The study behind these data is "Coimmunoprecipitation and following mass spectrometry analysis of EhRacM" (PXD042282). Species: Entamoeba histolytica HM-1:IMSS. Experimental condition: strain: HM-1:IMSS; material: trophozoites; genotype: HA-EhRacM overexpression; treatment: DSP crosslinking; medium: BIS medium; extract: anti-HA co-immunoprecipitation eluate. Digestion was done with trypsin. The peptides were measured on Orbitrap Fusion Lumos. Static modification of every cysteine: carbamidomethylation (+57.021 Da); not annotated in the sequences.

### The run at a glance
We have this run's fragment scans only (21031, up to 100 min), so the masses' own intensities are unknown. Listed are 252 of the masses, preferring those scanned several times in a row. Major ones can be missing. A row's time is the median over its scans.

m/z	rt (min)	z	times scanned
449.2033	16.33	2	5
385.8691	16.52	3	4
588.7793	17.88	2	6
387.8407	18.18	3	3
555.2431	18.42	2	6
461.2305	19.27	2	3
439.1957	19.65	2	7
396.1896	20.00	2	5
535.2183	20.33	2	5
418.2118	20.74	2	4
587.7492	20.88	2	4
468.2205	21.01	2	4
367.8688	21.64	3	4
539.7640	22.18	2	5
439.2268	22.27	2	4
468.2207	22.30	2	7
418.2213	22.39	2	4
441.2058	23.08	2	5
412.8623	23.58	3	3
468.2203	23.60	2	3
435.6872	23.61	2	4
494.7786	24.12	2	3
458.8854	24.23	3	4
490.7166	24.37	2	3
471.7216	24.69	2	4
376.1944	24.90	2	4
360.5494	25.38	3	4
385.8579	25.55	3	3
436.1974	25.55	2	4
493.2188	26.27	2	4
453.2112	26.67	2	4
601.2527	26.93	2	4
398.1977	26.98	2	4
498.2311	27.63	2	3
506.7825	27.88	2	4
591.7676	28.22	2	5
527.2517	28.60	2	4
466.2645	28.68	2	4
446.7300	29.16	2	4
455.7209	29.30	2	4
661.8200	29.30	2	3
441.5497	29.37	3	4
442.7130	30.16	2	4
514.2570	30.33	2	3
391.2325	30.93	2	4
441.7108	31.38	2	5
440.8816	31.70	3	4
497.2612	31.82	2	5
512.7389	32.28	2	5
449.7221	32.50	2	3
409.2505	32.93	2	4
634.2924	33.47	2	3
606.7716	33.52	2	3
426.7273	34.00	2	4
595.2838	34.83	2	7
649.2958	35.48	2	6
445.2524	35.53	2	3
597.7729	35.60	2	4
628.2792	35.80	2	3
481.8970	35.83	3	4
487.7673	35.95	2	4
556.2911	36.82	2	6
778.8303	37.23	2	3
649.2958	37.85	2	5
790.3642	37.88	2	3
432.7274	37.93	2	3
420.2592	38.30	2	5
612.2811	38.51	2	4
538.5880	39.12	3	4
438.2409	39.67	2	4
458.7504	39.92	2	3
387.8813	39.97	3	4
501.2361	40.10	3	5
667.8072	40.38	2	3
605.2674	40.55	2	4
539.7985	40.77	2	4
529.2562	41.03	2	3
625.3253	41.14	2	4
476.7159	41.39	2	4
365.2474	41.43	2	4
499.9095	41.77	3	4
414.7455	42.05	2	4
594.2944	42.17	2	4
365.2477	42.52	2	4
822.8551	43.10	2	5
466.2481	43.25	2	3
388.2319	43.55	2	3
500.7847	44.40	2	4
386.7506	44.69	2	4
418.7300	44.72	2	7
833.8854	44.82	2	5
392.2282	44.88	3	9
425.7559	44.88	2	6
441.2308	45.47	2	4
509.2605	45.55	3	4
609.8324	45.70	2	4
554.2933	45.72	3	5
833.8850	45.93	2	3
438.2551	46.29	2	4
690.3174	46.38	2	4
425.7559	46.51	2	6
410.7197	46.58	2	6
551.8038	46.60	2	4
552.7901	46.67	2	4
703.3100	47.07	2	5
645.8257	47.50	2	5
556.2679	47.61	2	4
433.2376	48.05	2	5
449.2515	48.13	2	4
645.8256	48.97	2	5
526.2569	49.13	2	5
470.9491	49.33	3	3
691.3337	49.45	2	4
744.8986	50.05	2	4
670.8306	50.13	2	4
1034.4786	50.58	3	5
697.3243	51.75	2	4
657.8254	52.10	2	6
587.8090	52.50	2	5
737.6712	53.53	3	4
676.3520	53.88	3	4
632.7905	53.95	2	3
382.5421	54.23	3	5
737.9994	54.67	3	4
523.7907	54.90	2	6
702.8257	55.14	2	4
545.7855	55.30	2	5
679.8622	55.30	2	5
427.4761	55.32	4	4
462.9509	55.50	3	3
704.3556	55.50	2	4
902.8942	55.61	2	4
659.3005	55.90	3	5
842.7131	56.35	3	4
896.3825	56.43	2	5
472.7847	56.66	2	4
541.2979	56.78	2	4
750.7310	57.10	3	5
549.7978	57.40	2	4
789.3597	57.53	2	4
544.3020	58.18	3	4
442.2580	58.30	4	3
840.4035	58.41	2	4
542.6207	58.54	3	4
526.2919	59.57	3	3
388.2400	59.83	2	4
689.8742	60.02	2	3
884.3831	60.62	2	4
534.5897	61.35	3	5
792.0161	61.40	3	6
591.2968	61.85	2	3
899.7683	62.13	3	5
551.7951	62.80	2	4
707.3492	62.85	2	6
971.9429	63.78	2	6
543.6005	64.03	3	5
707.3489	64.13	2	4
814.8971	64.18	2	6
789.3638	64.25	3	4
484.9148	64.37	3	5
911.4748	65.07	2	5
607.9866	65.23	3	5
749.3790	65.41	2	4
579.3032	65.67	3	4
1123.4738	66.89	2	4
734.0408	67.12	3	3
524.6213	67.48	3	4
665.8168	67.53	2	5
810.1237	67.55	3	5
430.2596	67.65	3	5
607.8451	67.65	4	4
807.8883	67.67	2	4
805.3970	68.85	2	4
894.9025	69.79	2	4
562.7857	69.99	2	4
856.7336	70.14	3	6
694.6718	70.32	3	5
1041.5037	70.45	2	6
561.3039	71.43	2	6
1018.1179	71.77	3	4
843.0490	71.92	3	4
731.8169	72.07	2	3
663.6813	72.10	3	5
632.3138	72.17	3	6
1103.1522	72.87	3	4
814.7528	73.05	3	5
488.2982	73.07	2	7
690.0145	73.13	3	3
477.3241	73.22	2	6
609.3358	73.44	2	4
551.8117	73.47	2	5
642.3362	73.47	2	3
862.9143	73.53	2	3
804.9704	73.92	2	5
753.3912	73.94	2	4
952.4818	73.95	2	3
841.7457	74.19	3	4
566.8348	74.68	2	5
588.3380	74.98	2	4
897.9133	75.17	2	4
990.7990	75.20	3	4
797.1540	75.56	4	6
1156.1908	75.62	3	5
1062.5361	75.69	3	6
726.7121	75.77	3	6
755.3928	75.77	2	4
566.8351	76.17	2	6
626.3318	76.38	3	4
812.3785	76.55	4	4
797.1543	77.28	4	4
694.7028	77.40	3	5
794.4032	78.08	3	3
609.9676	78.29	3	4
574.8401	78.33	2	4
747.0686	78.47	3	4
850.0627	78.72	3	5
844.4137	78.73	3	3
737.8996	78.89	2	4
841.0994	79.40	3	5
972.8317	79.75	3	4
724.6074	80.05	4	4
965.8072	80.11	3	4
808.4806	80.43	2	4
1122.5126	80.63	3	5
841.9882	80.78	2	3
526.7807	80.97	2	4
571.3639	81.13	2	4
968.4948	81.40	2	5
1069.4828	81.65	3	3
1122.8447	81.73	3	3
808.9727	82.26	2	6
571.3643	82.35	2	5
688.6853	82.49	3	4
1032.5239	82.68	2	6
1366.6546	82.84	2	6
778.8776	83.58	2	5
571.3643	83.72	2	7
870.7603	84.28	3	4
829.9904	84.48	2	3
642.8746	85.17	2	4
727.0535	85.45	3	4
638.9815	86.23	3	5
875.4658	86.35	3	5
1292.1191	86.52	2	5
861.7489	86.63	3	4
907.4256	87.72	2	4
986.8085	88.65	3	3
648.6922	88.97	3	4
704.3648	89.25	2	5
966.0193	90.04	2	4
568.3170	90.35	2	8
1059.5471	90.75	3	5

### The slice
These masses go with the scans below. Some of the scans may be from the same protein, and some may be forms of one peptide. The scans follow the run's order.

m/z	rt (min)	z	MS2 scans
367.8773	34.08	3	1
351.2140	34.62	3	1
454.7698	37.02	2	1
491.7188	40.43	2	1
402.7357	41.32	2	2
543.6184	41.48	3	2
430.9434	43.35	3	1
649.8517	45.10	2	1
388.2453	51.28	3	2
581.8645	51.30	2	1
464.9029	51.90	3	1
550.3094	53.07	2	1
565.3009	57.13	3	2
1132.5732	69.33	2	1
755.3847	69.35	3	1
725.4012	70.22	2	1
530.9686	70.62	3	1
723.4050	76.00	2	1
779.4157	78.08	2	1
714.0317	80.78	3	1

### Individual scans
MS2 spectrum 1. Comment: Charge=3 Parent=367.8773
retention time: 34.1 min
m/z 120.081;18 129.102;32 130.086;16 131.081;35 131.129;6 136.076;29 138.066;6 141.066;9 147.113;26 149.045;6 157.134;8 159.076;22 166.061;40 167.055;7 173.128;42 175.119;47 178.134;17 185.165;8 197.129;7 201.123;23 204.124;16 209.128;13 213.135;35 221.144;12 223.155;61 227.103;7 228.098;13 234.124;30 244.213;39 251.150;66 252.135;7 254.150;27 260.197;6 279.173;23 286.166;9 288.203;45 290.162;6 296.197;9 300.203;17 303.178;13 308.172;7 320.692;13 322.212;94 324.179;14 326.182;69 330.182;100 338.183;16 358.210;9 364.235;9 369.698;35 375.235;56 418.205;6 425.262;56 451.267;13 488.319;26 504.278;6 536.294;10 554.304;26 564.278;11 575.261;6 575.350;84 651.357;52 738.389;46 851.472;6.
Putative IDs:
1. LHISPEHIR - 99%
Protein: Large ribosomal subunit protein eL21 (RPL21, P38653)
Peak assignments: 330.18 b6-H2O++; 326.18 y5++; 251.15 b2; 223.16 a2; 425.26 y3; 651.36 y5; 175.12 y1; 738.39 y6; 288.20 y2; 173.13 int(IS-CO); 213.14 y3++; 369.70 y6++; 554.30 y4; 201.12 int(IS); 338.18 int(HIS); 451.27 b4; 536.29 y4-H2O; 364.24 b3; 227.10 int(PE); 851.47 y7

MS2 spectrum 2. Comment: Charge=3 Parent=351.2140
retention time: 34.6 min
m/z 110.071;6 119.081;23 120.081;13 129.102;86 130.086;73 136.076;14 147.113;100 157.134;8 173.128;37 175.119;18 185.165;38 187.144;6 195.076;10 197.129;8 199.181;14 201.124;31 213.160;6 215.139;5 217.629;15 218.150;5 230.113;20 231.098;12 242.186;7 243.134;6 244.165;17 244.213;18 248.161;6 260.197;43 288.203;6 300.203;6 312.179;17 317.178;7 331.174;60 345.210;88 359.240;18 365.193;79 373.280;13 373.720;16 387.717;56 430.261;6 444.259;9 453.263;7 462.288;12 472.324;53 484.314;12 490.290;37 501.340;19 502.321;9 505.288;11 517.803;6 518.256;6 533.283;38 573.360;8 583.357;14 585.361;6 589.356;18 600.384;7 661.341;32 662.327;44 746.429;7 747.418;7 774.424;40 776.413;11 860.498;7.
Putative IDs:
1. QPRPAELIK - 99%
Protein: Large ribosomal subunit protein eL21 (RPL21, P38653)
Peak assignments: 147.11 y1; 345.21 precursor-H2O+++; 129.10 y1-H2O; 365.19 b3-NH3; 130.09 y1-NH3; 331.17 b6-H2O++; 387.72 b7-H2O++; 662.33 b6-NH3; 260.20 y2; 774.42 b7-H2O; 533.28 b5-NH3; 661.34 b6-H2O; 373.28 y3; 462.29 y8++; 484.31 y4-H2O; 444.26 b8-H2O++; 502.32 y4; 573.36 y5; 453.26 b8++; 242.19 y2-H2O; 243.13 int(EL); 187.14 y3++; 215.14 int(EL-CO)

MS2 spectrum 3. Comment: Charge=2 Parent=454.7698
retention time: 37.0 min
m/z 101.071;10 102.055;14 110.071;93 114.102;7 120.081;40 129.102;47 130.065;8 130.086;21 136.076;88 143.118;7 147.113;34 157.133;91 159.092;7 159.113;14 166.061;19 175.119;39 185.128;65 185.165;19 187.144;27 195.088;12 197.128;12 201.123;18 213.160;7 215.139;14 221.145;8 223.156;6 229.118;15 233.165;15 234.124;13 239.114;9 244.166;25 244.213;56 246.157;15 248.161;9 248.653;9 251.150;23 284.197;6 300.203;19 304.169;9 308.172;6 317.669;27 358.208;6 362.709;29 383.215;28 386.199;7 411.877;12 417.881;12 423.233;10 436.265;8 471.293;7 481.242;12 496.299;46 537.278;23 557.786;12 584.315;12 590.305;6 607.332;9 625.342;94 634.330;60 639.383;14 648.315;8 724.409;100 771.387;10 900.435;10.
Putative IDs:
1. ALVELHAR - 99%
Protein: GTPase-activator protein for Ras family GTPase (EHI_017630, C4M3G8)
Peak assignments: 724.41 y6; 625.34 y5; 110.07 Imm-H; 157.13 a2; 185.13 b2; 496.30 y4; 175.12 y1; 362.71 y6++; 383.22 y3; 185.17 int(LV-CO); 201.12 int(VE-CO); 246.16 y2; 229.12 int(VE); 102.06 Imm-E; 304.17 y5-H2O++; 248.65 y4++; 607.33 y5-H2O; 213.16 int(LV); 284.20 b3
Likely co-fragmented peptide: IHTIEHPNFTR (3+, m/z 455.57): 251.15 b2; 423.23 y3; 537.28 y4; 634.33 y5; 771.39 y6; 900.44 y7

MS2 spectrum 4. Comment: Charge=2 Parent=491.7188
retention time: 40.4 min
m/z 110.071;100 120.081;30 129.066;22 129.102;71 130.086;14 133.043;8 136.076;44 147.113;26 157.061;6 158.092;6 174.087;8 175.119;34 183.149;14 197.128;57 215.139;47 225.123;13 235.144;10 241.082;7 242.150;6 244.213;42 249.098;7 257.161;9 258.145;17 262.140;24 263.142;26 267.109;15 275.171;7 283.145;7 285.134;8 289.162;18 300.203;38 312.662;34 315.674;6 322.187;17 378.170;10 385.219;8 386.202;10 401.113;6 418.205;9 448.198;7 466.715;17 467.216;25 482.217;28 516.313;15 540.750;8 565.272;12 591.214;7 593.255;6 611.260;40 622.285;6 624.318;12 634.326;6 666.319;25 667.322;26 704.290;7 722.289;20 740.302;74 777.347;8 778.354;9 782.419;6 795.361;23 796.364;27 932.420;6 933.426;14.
Putative IDs:
1. EIEECFR - 99%
Protein: GTPase-activator protein for Ras family GTPase (EHI_017630, C4M3G8)
Peak assignments: 740.30 y5; 215.14 a2; 611.26 y4; 175.12 y1; 120.08 Imm-F; 482.22 y3; 722.29 y5-H2O; 322.19 y2; 225.12 b2-H2O; 133.04 Imm-C(cam); 593.26 y4-H2O; 158.09 y1-NH3

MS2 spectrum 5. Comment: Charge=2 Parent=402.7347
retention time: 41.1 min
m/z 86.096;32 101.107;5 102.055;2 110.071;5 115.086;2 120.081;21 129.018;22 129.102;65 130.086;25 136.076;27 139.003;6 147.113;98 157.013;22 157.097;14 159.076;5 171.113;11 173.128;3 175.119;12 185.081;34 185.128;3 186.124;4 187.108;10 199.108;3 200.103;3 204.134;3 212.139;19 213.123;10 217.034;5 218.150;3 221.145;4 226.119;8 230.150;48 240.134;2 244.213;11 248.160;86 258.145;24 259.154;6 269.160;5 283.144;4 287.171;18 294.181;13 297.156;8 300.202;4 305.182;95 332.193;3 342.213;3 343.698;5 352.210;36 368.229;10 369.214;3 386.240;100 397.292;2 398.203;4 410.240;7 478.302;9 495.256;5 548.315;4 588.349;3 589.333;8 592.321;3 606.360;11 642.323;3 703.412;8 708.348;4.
Putative IDs:
1. TPQAIFK - 99%
Protein: GTPase-activator protein for Ras family GTPase (EHI_017630, C4M3G8)
Peak assignments: 147.11 y1; 129.10 y1-H2O; 352.21 y6++; 86.10 Imm-L/I; 130.09 y1-NH3; 120.08 Imm-F; 294.18 y2; 606.36 y5; 171.11 a2; 478.30 y4; 297.16 int(PQA); 703.41 y6; 589.33 y5-NH3; 410.24 int(PQAI); 101.11 Imm-K; 343.70 y6-NH3++; 398.20 b4; 199.11 b2

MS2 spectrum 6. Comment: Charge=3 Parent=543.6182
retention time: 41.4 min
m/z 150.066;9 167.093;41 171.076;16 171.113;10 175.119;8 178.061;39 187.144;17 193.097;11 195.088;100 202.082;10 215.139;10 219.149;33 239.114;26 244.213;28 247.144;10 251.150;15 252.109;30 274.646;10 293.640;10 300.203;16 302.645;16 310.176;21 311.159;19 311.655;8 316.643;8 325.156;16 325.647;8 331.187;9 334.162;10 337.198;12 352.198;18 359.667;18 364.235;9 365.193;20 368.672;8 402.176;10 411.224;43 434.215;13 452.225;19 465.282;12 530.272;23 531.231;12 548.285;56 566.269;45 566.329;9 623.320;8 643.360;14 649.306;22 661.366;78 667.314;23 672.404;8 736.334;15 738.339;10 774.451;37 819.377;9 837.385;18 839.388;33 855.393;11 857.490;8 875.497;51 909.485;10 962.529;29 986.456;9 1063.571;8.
Putative IDs:
1. GHGLSNTSTILHTYK - 99%
Protein: Large ribosomal subunit protein eL21 (RPL21, P38653)
Peak assignments: 195.09 b2; 661.37 y5; 548.29 y4; 875.50 y7; 566.27 b6; 411.22 y3; 167.09 a2; 774.45 y6; 252.11 b3; 962.53 y8; 239.11 int(HT); 530.27 y4-H2O; 667.31 b7; 649.31 b7-H2O; 310.18 y2; 365.19 b4; 452.23 b5; 837.39 b9-H2O; 352.20 int(LHT); 187.14 int(TI-CO); 325.16 b7-H2O++; 736.33 b8-H2O; 251.15 int(LH); 643.36 y5-H2O; 434.22 b5-H2O; 465.28 int(TILH); 337.20 a4; 855.39 b9; 171.11 int(GL); 202.08 int(SN); 334.16 b7++; 274.65 y4++; 215.14 int(TI); 402.18 int(HTY); 364.24 int(ILH); 331.19 y5++; 325.65 b7-NH3++; 1063.57 y9; 857.49 y7-H2O; 368.67 b8-H2O++

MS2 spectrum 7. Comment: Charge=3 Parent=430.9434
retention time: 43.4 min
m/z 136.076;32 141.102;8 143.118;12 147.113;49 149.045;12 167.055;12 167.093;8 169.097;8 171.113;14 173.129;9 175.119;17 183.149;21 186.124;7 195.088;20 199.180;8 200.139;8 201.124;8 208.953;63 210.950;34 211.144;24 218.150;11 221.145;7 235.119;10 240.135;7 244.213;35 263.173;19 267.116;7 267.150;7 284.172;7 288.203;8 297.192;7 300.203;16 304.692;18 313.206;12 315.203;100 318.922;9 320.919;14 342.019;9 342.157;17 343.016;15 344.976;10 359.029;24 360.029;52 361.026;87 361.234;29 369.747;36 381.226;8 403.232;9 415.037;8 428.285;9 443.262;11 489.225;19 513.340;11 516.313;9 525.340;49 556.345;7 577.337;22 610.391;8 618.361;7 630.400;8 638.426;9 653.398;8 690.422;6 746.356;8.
Putative IDs:
1. KEGKPLLPLPAK - 99%
Protein: Large ribosomal subunit protein eL21 (RPL21, P38653)
Peak assignments: 315.20 y3; 147.11 y1; 525.34 y5; 263.17 y5++; 443.26 b4; 218.15 y2; 428.29 y4; 638.43 y6; 201.12 y2-NH3; 653.40 b6; 200.14 y2-H2O; 297.19 y3-H2O; 240.14 b2-H2O

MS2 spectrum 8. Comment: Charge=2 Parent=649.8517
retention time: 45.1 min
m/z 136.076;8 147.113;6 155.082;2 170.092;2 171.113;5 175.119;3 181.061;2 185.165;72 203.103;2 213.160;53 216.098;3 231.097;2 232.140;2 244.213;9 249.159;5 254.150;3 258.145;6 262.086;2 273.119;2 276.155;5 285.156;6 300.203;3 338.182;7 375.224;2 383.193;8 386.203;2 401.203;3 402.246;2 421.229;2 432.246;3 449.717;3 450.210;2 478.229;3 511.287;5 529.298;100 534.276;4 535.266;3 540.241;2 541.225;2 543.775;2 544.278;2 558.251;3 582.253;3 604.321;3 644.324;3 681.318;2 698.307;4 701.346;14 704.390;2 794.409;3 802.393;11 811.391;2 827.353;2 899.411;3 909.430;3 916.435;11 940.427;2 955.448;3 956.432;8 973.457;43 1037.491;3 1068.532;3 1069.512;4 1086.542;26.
Putative IDs:
1. LVIGNTGDPGVEK - 99%
Protein: GTPase-activator protein for Ras family GTPase (EHI_017630, C4M3G8)
Peak assignments: 529.30 y5; 185.17 a2; 213.16 b2; 973.46 y10; 1086.54 y11; 701.35 y7; 916.44 y9; 802.39 y8; 956.43 y10-NH3; 383.19 int(PGVE); 147.11 y1; 258.15 y2-H2O; 285.16 int(IGN); 276.16 y2; 171.11 int(IG); 511.29 y5-H2O; 1069.51 y11-NH3; 449.72 y9-H2O++; 644.32 y6; 955.45 y10-H2O; 1068.53 y11-H2O; 254.15 int(PGV); 432.25 y4; 478.23 y10-H2O++; 216.10 int(NT); 535.27 y11-NH3++; 899.41 y9-NH3; 386.20 int(IGNT); 375.22 y3; 450.21 y9-NH3++; 155.08 int(PG); 544.28 y11++ iso1; 543.78 y11++; 273.12 int(GNT)

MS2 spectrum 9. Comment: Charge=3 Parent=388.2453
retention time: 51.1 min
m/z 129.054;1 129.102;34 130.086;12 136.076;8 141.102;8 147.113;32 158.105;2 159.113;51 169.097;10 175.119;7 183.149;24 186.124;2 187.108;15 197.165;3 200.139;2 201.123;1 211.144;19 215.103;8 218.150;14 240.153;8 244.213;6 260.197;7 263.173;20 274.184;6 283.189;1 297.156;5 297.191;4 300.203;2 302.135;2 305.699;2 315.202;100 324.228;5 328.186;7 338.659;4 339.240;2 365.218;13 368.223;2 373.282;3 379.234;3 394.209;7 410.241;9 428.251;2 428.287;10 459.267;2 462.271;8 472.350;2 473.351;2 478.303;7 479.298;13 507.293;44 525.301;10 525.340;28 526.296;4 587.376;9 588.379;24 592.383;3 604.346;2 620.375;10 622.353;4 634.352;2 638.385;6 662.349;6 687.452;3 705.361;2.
Compared with scan 7, the neutral mass is about 128.09 Da lighter. The peaks in common include scan 7's y1, y2, y3, y4, y5 and y5++. Shifted by that mass: scan 7's b6 to 525.30 (b5 here).
Putative IDs:
1. EGKPLLPLPAK - 99%
Protein: Large ribosomal subunit protein eL21 (RPL21, P38653)
Peak assignments: 315.20 y3; 507.29 b5-H2O; 129.10 y1-H2O; 147.11 y1; 525.34 y5; 183.15 int(PL-CO); 263.17 y5++; 211.14 int(PL); 218.15 y2; 130.09 y1-NH3; 428.29 y4; 620.38 b6-H2O; 169.10 int(PA); 525.30 b5; 141.10 int(PA-CO); 394.21 b4-H2O; 638.39 b6; 324.23 int(PLL); 297.16 b3-H2O; 297.19 y3-H2O; 379.23 int(PLPA); 200.14 y2-H2O; 158.11 y3++; 339.24 int(KPL); 186.12 int(GK); 368.22 b7++; 201.12 y2-NH3
Likely co-fragmented peptide: SVDVLLK (2+, m/z 387.24): 187.11 b2; 260.20 y2; 302.14 b3; 373.28 y3; 472.35 y4; 587.38 y5

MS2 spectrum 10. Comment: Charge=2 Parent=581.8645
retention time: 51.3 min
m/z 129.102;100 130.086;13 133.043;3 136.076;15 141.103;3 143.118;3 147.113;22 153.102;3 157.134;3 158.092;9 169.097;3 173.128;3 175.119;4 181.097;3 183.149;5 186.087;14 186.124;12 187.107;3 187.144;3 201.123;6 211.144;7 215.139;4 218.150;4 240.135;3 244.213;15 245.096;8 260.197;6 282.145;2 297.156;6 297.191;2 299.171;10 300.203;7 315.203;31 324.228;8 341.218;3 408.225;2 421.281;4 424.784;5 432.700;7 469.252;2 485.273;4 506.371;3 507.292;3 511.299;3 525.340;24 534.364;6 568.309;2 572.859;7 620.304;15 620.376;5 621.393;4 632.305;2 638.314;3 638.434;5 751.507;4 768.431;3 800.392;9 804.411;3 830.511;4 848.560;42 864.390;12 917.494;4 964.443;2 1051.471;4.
The same neutral mass as scan 9, in a different charge state and at about the same time. The peaks in common include scan 9's y1, y2, y3 and y5.
Putative IDs:
1. EGKPLLPLPAK - 99%
Protein: Large ribosomal subunit protein eL21 (RPL21, P38653)
Peak assignments: 129.10 y1-H2O; 848.56 y8; 315.20 y3; 525.34 y5; 147.11 y1; 130.09 y1-NH3; 324.23 int(PLL); 572.86 precursor-H2O++; 534.36 int(PLLPL); 297.16 b3-H2O; 201.12 y2-NH3; 424.78 y8++; 620.38 b6-H2O; 421.28 int(PLLP); 218.15 y2; 621.39 y6-NH3; 830.51 b8-H2O; 751.51 y7; 507.29 b5-H2O; 297.19 y3-H2O
Likely co-fragmented peptide: NAIPM[Oxidation]PDFGGK (2+, m/z 581.78): 186.09 b2; 299.17 b3; 408.23 y4; 620.30 y6; 864.39 y8

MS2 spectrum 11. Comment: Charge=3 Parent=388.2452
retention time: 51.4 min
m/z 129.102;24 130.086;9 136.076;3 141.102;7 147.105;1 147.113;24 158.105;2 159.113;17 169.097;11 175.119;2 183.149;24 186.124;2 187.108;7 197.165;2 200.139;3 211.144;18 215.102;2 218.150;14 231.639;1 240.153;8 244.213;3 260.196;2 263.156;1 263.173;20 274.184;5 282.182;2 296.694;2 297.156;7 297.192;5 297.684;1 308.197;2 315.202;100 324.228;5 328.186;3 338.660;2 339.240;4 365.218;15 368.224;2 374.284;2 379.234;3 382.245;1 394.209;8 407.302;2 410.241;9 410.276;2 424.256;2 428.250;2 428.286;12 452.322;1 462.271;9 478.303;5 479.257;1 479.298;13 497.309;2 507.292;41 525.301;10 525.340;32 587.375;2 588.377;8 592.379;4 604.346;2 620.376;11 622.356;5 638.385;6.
Same precursor as scan 9 and at about the same time. The peaks in common include scan 9's b7++, y1, y2, y3, y3++, y4, y5 and y5++.
Putative IDs:
1. EGKPLLPLPAK - 99%
Protein: Large ribosomal subunit protein eL21 (RPL21, P38653)
Peak assignments: 315.20 y3; 507.29 b5-H2O; 525.34 y5; 129.10 y1-H2O; 183.15 int(PL-CO); 147.11 y1; 263.17 y5++; 211.14 int(PL); 218.15 y2; 428.29 y4; 620.38 b6-H2O; 169.10 int(PA); 525.30 b5; 130.09 y1-NH3; 394.21 b4-H2O; 141.10 int(PA-CO); 297.16 b3-H2O; 638.39 b6; 324.23 int(PLL); 297.19 y3-H2O; 339.24 int(KPL); 379.23 int(PLPA); 200.14 y2-H2O; 186.12 int(GK); 308.20 int(PLP); 158.11 y3++; 497.31 a5; 410.28 y4-H2O; 368.22 b7++; 282.18 int(LPA); 263.16 b5++; 452.32 int(KPLL); 382.25 precursor-H2O+++

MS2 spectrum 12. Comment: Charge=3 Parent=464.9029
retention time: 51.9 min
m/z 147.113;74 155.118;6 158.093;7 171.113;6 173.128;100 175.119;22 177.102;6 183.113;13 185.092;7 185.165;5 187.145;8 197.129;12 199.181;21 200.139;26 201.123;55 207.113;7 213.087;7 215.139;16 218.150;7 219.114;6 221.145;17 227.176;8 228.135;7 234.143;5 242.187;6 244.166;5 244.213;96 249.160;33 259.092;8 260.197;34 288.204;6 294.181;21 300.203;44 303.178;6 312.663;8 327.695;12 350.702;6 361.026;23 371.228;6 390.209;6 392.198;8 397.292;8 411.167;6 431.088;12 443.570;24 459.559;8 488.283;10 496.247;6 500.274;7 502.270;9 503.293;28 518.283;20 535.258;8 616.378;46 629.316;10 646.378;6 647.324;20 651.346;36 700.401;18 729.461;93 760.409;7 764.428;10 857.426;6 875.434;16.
Putative IDs:
1. M[Oxidation]EIKDLEEEIK - 99%
Protein: GTPase-activator protein for Ras family GTPase (EHI_017630, C4M3G8)
Peak assignments: 147.11 y1; 260.20 y2; 443.57 precursor-CH4SO+++; 518.28 y4; 647.32 y5; 629.32 y5-H2O; 502.27 y8++; 760.41 y6; 213.09 b2-CH4SO; 500.27 y4-H2O; 371.23 y3-H2O; 857.43 y7-H2O; 242.19 y2-H2O

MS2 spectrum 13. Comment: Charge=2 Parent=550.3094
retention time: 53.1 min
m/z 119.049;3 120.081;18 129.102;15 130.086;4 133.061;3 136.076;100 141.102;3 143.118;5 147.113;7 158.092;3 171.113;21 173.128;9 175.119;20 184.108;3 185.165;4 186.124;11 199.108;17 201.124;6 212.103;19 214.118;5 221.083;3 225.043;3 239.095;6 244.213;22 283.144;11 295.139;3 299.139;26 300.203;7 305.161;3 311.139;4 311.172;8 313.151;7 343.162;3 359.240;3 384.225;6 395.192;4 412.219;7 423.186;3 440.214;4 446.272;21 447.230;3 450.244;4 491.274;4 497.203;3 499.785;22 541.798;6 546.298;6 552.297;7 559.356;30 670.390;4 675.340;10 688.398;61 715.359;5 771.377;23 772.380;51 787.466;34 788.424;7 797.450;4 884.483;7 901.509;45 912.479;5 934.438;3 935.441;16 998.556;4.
Putative IDs:
1. TPNVEISALR - 99%
Protein: GTPase-activator protein for Ras family GTPase (EHI_017630, C4M3G8)
Peak assignments: 688.40 y6; 901.51 y8; 787.47 y7; 559.36 y5; 499.79 y9++; 446.27 y4; 171.11 a2; 175.12 y1; 212.10 int(PN); 199.11 b2; 186.12 int(NV-CO); 173.13 int(IS-CO); 311.17 int(PNV); 884.48 y8-NH3; 412.22 b4; 313.15 b3; 384.23 a4; 541.80 precursor-NH3++; 201.12 int(IS); 214.12 int(NV); 670.39 y6-H2O; 395.19 b4-NH3; 998.56 y9; 440.21 int(PNVE); 491.27 y9-NH3++; 295.14 b3-H2O; 359.24 y3; 158.09 y1-NH3; 343.16 int(NVE); 184.11 int(PN-CO)

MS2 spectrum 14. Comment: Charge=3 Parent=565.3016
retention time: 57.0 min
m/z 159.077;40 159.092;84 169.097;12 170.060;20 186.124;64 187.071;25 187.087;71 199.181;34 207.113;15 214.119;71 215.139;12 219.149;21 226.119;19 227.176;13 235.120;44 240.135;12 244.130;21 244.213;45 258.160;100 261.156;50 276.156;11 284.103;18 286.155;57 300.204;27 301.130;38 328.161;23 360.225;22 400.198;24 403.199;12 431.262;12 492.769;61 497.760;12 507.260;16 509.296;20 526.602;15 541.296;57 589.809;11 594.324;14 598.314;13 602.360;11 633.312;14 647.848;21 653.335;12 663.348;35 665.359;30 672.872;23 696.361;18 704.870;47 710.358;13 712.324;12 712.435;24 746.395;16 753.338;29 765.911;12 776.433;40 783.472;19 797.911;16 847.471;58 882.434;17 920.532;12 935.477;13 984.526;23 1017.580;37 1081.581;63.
Putative IDs:
1. VWNVNPHAIGVM[Oxidation]VNK - 99%
Protein: Large ribosomal subunit protein eL21 (RPL21, P38653)
Peak assignments: 258.16 a2; 159.09 Imm-W; 214.12 int(NV); 186.12 int(NV-CO); 1081.58 y10; 492.77 y9++; 847.47 y8; 541.30 y10++; 286.16 b2; 261.16 y2; 704.87 y13++; 235.12 int(PH); 776.43 y7; 301.13 int(WN); 1017.58 y10-CH4SO; 663.35 y6; 400.20 b3; 712.44 y7-CH4SO; 984.53 y9; 328.16 int(NVN); 672.87 y13-CH4SO++; 360.23 y3; 647.85 y12++; 244.13 y2-NH3; 509.30 y10-CH4SO++; 783.47 y8-CH4SO; 696.36 y13-NH3++; 797.91 y14++; 507.26 y4; 594.32 b11++; 598.31 y11++; 710.36 b6; 920.53 y9-CH4SO; 765.91 y14-CH4SO++; 403.20 int(GVM[Oxidation]V); 589.81 y11-NH3++

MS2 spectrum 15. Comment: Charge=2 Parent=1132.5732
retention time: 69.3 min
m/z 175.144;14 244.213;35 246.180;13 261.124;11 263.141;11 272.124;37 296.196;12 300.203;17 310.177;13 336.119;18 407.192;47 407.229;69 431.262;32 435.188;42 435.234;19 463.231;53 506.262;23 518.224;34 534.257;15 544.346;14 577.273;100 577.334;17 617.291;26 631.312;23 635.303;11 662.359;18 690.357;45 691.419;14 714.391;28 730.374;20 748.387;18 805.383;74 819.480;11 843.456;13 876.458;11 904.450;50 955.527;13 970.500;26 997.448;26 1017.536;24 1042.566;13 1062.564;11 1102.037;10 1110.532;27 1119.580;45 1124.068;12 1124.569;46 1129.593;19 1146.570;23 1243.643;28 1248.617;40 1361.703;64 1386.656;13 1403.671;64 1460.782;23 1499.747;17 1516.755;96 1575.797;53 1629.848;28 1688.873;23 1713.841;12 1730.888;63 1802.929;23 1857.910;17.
Putative IDs:
1. VGDYVTILCNSSIQHGLPYK - 99%
Protein: Large ribosomal subunit protein eL21 (RPL21, P38653)
Peak assignments: 1516.76 y13; 407.23 y3; 1403.67 y12; 1730.89 y15; 407.19 a4; 435.19 b4; 272.12 b3; 714.39 y6; 1629.85 y14; 1243.64 y11; 617.29 b6-H2O; 506.26 a5; 730.37 b7-H2O; 1129.59 y10; 748.39 b7; 336.12 int(GDY); 577.33 y5; 1857.91 b17; 534.26 b5; 843.46 b8-H2O; 310.18 y2; 1386.66 y12-NH3; 1042.57 y9; 955.53 y8; 1124.07 precursor-NH3++; 635.30 b6

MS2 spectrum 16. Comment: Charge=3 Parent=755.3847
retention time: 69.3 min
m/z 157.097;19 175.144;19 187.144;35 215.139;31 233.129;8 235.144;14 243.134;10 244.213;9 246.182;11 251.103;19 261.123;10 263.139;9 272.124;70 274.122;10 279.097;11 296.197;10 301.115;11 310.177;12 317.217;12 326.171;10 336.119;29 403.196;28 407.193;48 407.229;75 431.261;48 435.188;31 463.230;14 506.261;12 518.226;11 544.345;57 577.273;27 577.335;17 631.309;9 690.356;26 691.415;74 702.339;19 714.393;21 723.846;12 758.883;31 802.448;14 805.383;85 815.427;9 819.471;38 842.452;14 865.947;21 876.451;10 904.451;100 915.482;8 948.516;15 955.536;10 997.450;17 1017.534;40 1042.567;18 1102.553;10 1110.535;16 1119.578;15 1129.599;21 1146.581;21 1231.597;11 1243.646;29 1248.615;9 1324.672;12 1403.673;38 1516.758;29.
Same neutral mass as scan 15, in a different charge state and at about the same time. The peaks in common include that scan's y5, y6, y8, y9, y10, y11, y12 and y13.
Putative IDs:
1. VGDYVTILCNSSIQHGLPYK - 99%
Protein: Large ribosomal subunit protein eL21 (RPL21, P38653)
Peak assignments: 407.23 y3; 272.12 b3; 407.19 a4; 1403.67 y12; 758.88 y13++; 435.19 b4; 1516.76 y13; 336.12 int(GDY); 1243.65 y11; 865.95 y15++; 1129.60 y10; 714.39 y6; 702.34 y12++; 157.10 b2; 1042.57 y9; 577.34 y5; 842.45 y7; 310.18 y2; 955.54 y8; 815.43 y14++; 915.48 y16++

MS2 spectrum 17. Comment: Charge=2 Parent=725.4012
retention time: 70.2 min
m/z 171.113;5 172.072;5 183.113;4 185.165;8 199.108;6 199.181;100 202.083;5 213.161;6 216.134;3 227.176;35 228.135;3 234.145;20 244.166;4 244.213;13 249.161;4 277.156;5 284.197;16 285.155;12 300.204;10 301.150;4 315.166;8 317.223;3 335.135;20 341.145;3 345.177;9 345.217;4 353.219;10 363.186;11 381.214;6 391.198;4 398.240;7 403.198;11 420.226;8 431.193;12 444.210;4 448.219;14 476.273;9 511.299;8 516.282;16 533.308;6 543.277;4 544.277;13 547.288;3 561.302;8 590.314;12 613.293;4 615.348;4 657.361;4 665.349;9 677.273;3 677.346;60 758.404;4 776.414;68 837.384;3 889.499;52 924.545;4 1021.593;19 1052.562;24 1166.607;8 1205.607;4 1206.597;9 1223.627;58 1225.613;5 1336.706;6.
Putative IDs:
1. LLGNYLVSNLESK - 99%
Protein: GTPase-activator protein for Ras family GTPase (EHI_017630, C4M3G8)
Peak assignments: 199.18 a2; 776.41 y7; 677.35 y6; 1223.63 y11; 889.50 y8; 227.18 b2; 1052.56 y9; 335.14 int(GNY); 234.15 y2; 284.20 b3; 448.22 int(LGNY); 544.28 b5-NH3; 285.16 int(LGN); 590.31 y5; 363.19 y3; 476.27 y4; 1206.60 y11-NH3; 345.18 y3-H2O; 1166.61 y10; 561.30 b5; 185.17 int(LV-CO); 315.17 int(SNL); 398.24 b4; 533.31 a5; 381.21 b4-NH3; 1336.71 y12; 213.16 int(LV); 171.11 int(LG); 277.16 int(YL); 172.07 int(GN); 202.08 int(SN); 1205.61 y11-H2O; 758.40 y7-H2O; 391.20 int(NYL); 444.21 int(SNLE); 657.36 b6-NH3; 249.16 int(YL-CO); 301.15 int(VSN); 228.14 int(NL); 216.13 y2-H2O

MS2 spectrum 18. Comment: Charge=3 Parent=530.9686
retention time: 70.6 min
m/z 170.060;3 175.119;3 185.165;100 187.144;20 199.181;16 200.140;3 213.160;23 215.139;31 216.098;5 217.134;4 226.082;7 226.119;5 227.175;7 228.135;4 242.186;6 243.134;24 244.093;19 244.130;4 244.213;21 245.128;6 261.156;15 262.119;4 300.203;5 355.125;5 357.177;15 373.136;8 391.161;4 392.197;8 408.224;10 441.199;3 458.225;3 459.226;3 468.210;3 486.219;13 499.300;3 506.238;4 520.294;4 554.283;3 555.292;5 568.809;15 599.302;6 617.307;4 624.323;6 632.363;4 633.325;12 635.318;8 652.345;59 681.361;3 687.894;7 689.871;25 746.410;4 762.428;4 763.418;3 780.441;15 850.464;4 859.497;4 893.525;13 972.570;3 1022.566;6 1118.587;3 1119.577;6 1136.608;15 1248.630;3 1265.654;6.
Putative IDs:
1. VILENELKPFFNK - 99%
Protein: GTPase-activator protein for Ras family GTPase (EHI_017630, C4M3G8)
Peak assignments: 185.17 a2; 652.35 y5; 215.14 int(LE-CO); 689.87 y11++; 243.13 int(LE); 213.16 b2; 244.09 int(EN); 199.18 int(IL-CO); 1136.61 y9; 568.81 y9++; 780.44 y6; 357.18 int(LEN); 261.16 y2; 486.22 int(LENE); 893.53 y7; 633.33 y10++; 408.22 y3; 635.32 y5-NH3; 392.20 int(PFF); 373.14 int(ENE); 227.18 int(IL); 226.08 int(EN-H2O); 624.32 y10-H2O++; 1119.58 y9-NH3; 1022.57 y8; 245.13 int(PF); 1265.65 y10; 242.19 int(LK); 216.10 int(EN-CO); 555.29 y4; 355.13 int(ENE-H2O); 506.24 int(PFFN); 244.13 y2-NH3; 217.13 int(PF-CO); 520.29 int(KPFF); 262.12 int(FN); 746.41 y12++; 763.42 y6-NH3; 681.36 y11-NH3++; 1248.63 y10-NH3

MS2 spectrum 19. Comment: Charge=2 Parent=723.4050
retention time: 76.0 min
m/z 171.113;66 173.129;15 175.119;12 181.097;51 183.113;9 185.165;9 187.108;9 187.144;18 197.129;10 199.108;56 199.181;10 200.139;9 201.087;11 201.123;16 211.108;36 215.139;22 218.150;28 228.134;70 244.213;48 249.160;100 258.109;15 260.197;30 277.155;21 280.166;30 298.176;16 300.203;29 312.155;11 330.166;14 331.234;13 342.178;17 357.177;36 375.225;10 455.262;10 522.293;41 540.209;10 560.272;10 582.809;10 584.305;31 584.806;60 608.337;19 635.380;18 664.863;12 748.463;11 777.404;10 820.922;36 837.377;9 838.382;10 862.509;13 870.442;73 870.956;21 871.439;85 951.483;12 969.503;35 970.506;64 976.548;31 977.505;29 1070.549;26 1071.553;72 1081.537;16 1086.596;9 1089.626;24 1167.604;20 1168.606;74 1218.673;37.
Putative IDs:
1. VQEINNLIFDIK - 99%
Protein: Ricin B lectin domain-containing protein (EHI_138510, C4M3J3)
Peak assignments: 1168.61 b10-H2O; 228.13 b2; 522.29 y4; 1218.67 y10; 357.18 b3; 211.11 b2-NH3; 584.31 b5; 976.55 y8; 260.20 y2; 1089.63 y9; 635.38 y5; 342.18 int(INN); 862.51 y7; 664.86 y11-H2O++; 748.46 y6; 375.23 y3; 455.26 int(INNL); 200.14 a2

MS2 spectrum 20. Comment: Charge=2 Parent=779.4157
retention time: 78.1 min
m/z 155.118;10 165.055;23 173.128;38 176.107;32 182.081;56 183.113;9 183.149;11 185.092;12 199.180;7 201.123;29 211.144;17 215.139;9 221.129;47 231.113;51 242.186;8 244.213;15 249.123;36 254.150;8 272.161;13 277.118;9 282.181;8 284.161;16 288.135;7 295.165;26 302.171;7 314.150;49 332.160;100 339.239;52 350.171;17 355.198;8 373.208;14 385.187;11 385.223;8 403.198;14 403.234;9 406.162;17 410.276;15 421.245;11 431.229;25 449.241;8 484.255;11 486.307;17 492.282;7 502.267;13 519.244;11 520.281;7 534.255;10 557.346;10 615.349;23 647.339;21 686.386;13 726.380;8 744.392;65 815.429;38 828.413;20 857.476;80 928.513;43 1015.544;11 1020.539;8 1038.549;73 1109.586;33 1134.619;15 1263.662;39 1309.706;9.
Putative IDs:
1. FTTVAPLKFEELY - 99%
Protein: Large ribosomal subunit protein eL21 (RPL21, P38653)
Peak assignments: 332.16 b3-H2O; 1038.55 y8; 744.39 int(PLKFEE); 182.08 y1; 339.24 int(PLK); 231.11 b2-H2O; 221.13 a2; 1263.66 b11; 173.13 int(TV-CO); 249.12 b2; 1109.59 y9; 201.12 int(TV); 295.17 y2; 431.23 b4-H2O; 615.35 int(PLKFE); 828.41 y6; 211.14 int(PL); 486.31 int(PLKF); 350.17 b3; 406.16 int(FEE); 284.16 int(TTV-H2O); 410.28 int(APLK); 1134.62 b10; 373.21 int(TTVA); 272.16 int(TVA); 502.27 b5-H2O; 421.25 b8-NH3++; 519.24 int(FEEL); 183.15 int(PL-CO); 534.26 int(KFEE); 277.12 int(FE); 183.11 int(TV-H2O); 1309.71 y11; 1020.54 y8-H2O; 282.18 int(APL); 242.19 int(LK); 254.15 int(TVA-H2O); 449.24 b4; 520.28 b5; 302.17 int(TTV); 492.28 a5

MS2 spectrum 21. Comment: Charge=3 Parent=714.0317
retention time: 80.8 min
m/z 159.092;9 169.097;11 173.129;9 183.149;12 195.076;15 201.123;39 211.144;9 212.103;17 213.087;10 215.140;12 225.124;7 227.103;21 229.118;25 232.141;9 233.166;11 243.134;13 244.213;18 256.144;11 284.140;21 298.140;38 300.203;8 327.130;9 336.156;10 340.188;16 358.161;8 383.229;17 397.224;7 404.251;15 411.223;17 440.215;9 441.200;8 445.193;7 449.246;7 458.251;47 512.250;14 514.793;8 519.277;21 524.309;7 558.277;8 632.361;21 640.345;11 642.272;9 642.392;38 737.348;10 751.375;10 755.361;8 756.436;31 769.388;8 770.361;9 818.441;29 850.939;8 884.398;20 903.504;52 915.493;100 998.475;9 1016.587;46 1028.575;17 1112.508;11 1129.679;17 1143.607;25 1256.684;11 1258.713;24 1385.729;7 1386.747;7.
Putative IDs:
1. NPDIDSIEIDLPWIDKEK - 98%
Protein: GTPase-activator protein for Ras family GTPase (EHI_017630, C4M3G8)
Peak assignments: 915.49 y7; 458.25 y7++; 818.44 y6; 1143.61 y9; 632.36 y5; 519.28 y4; 884.40 b8; 212.10 b2; 1028.58 y8; 404.25 y3; 195.08 b2-NH3; 512.25 int(DLPW); 1256.68 y10; 640.35 int(PWIDK); 1112.51 b10; 737.35 b7-H2O; 642.27 b6; 440.22 b4; 159.09 Imm-W; 327.13 b3; 850.94 y14++; 358.16 int(EID); 755.36 b7; 769.39 int(PWIDKE); 441.20 int(PDID); 514.79 y8++; 449.25 y7-H2O++; 397.22 int(LPW); 1385.73 y11; 445.19 int(DSIE)

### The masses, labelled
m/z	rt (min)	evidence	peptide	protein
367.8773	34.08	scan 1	LHISPEHIR	RPL21
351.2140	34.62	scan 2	QPRPAELIK	RPL21
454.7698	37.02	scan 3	ALVELHAR	GTPase-activator protein for Ras family GTPase (C4M3G8)
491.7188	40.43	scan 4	EIEECFR	GTPase-activator protein for Ras family GTPase (C4M3G8)
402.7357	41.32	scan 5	TPQAIFK	GTPase-activator protein for Ras family GTPase (C4M3G8)
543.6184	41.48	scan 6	GHGLSNTSTILHTYK	RPL21
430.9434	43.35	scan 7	KEGKPLLPLPAK	RPL21
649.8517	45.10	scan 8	LVIGNTGDPGVEK	GTPase-activator protein for Ras family GTPase (C4M3G8)
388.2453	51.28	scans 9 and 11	EGKPLLPLPAK	RPL21
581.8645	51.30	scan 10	EGKPLLPLPAK	RPL21
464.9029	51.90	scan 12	M[Oxidation]EIKDLEEEIK	GTPase-activator protein for Ras family GTPase (C4M3G8)
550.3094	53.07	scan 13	TPNVEISALR	GTPase-activator protein for Ras family GTPase (C4M3G8)
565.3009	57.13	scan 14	VWNVNPHAIGVM[Oxidation]VNK	RPL21
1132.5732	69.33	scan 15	VGDYVTILCNSSIQHGLPYK	RPL21
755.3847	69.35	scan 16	VGDYVTILCNSSIQHGLPYK	RPL21
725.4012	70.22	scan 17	LLGNYLVSNLESK	GTPase-activator protein for Ras family GTPase (C4M3G8)
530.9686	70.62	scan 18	VILENELKPFFNK	GTPase-activator protein for Ras family GTPase (C4M3G8)
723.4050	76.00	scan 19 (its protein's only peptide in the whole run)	VQEINNLIFDIK	Ricin B lectin domain-containing protein (C4M3J3) (rests on one peptide)
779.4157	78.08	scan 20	FTTVAPLKFEELY	RPL21
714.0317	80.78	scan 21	NPDIDSIEIDLPWIDKEK	GTPase-activator protein for Ras family GTPase (C4M3G8)

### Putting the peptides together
- Scans 1, 2, 6, 7, 9, 10, 11, 14, 15, 16 and 20: 8 peptides of Large ribosomal subunit protein eL21 (RPL21, P38653). These scans cover residues 21-55, 64-78, 89-97, 124-135, 140-148 and 154-166 of its 166 residues.
- Scans 3, 4, 5, 8, 12, 13, 17, 18 and 21: 9 peptides of GTPase-activator protein for Ras family GTPase (EHI_017630, C4M3G8). These scans cover residues 83-96, 107-119, 135-147, 179-196, 203-215, 270-287 and 358-368 of its 393 residues.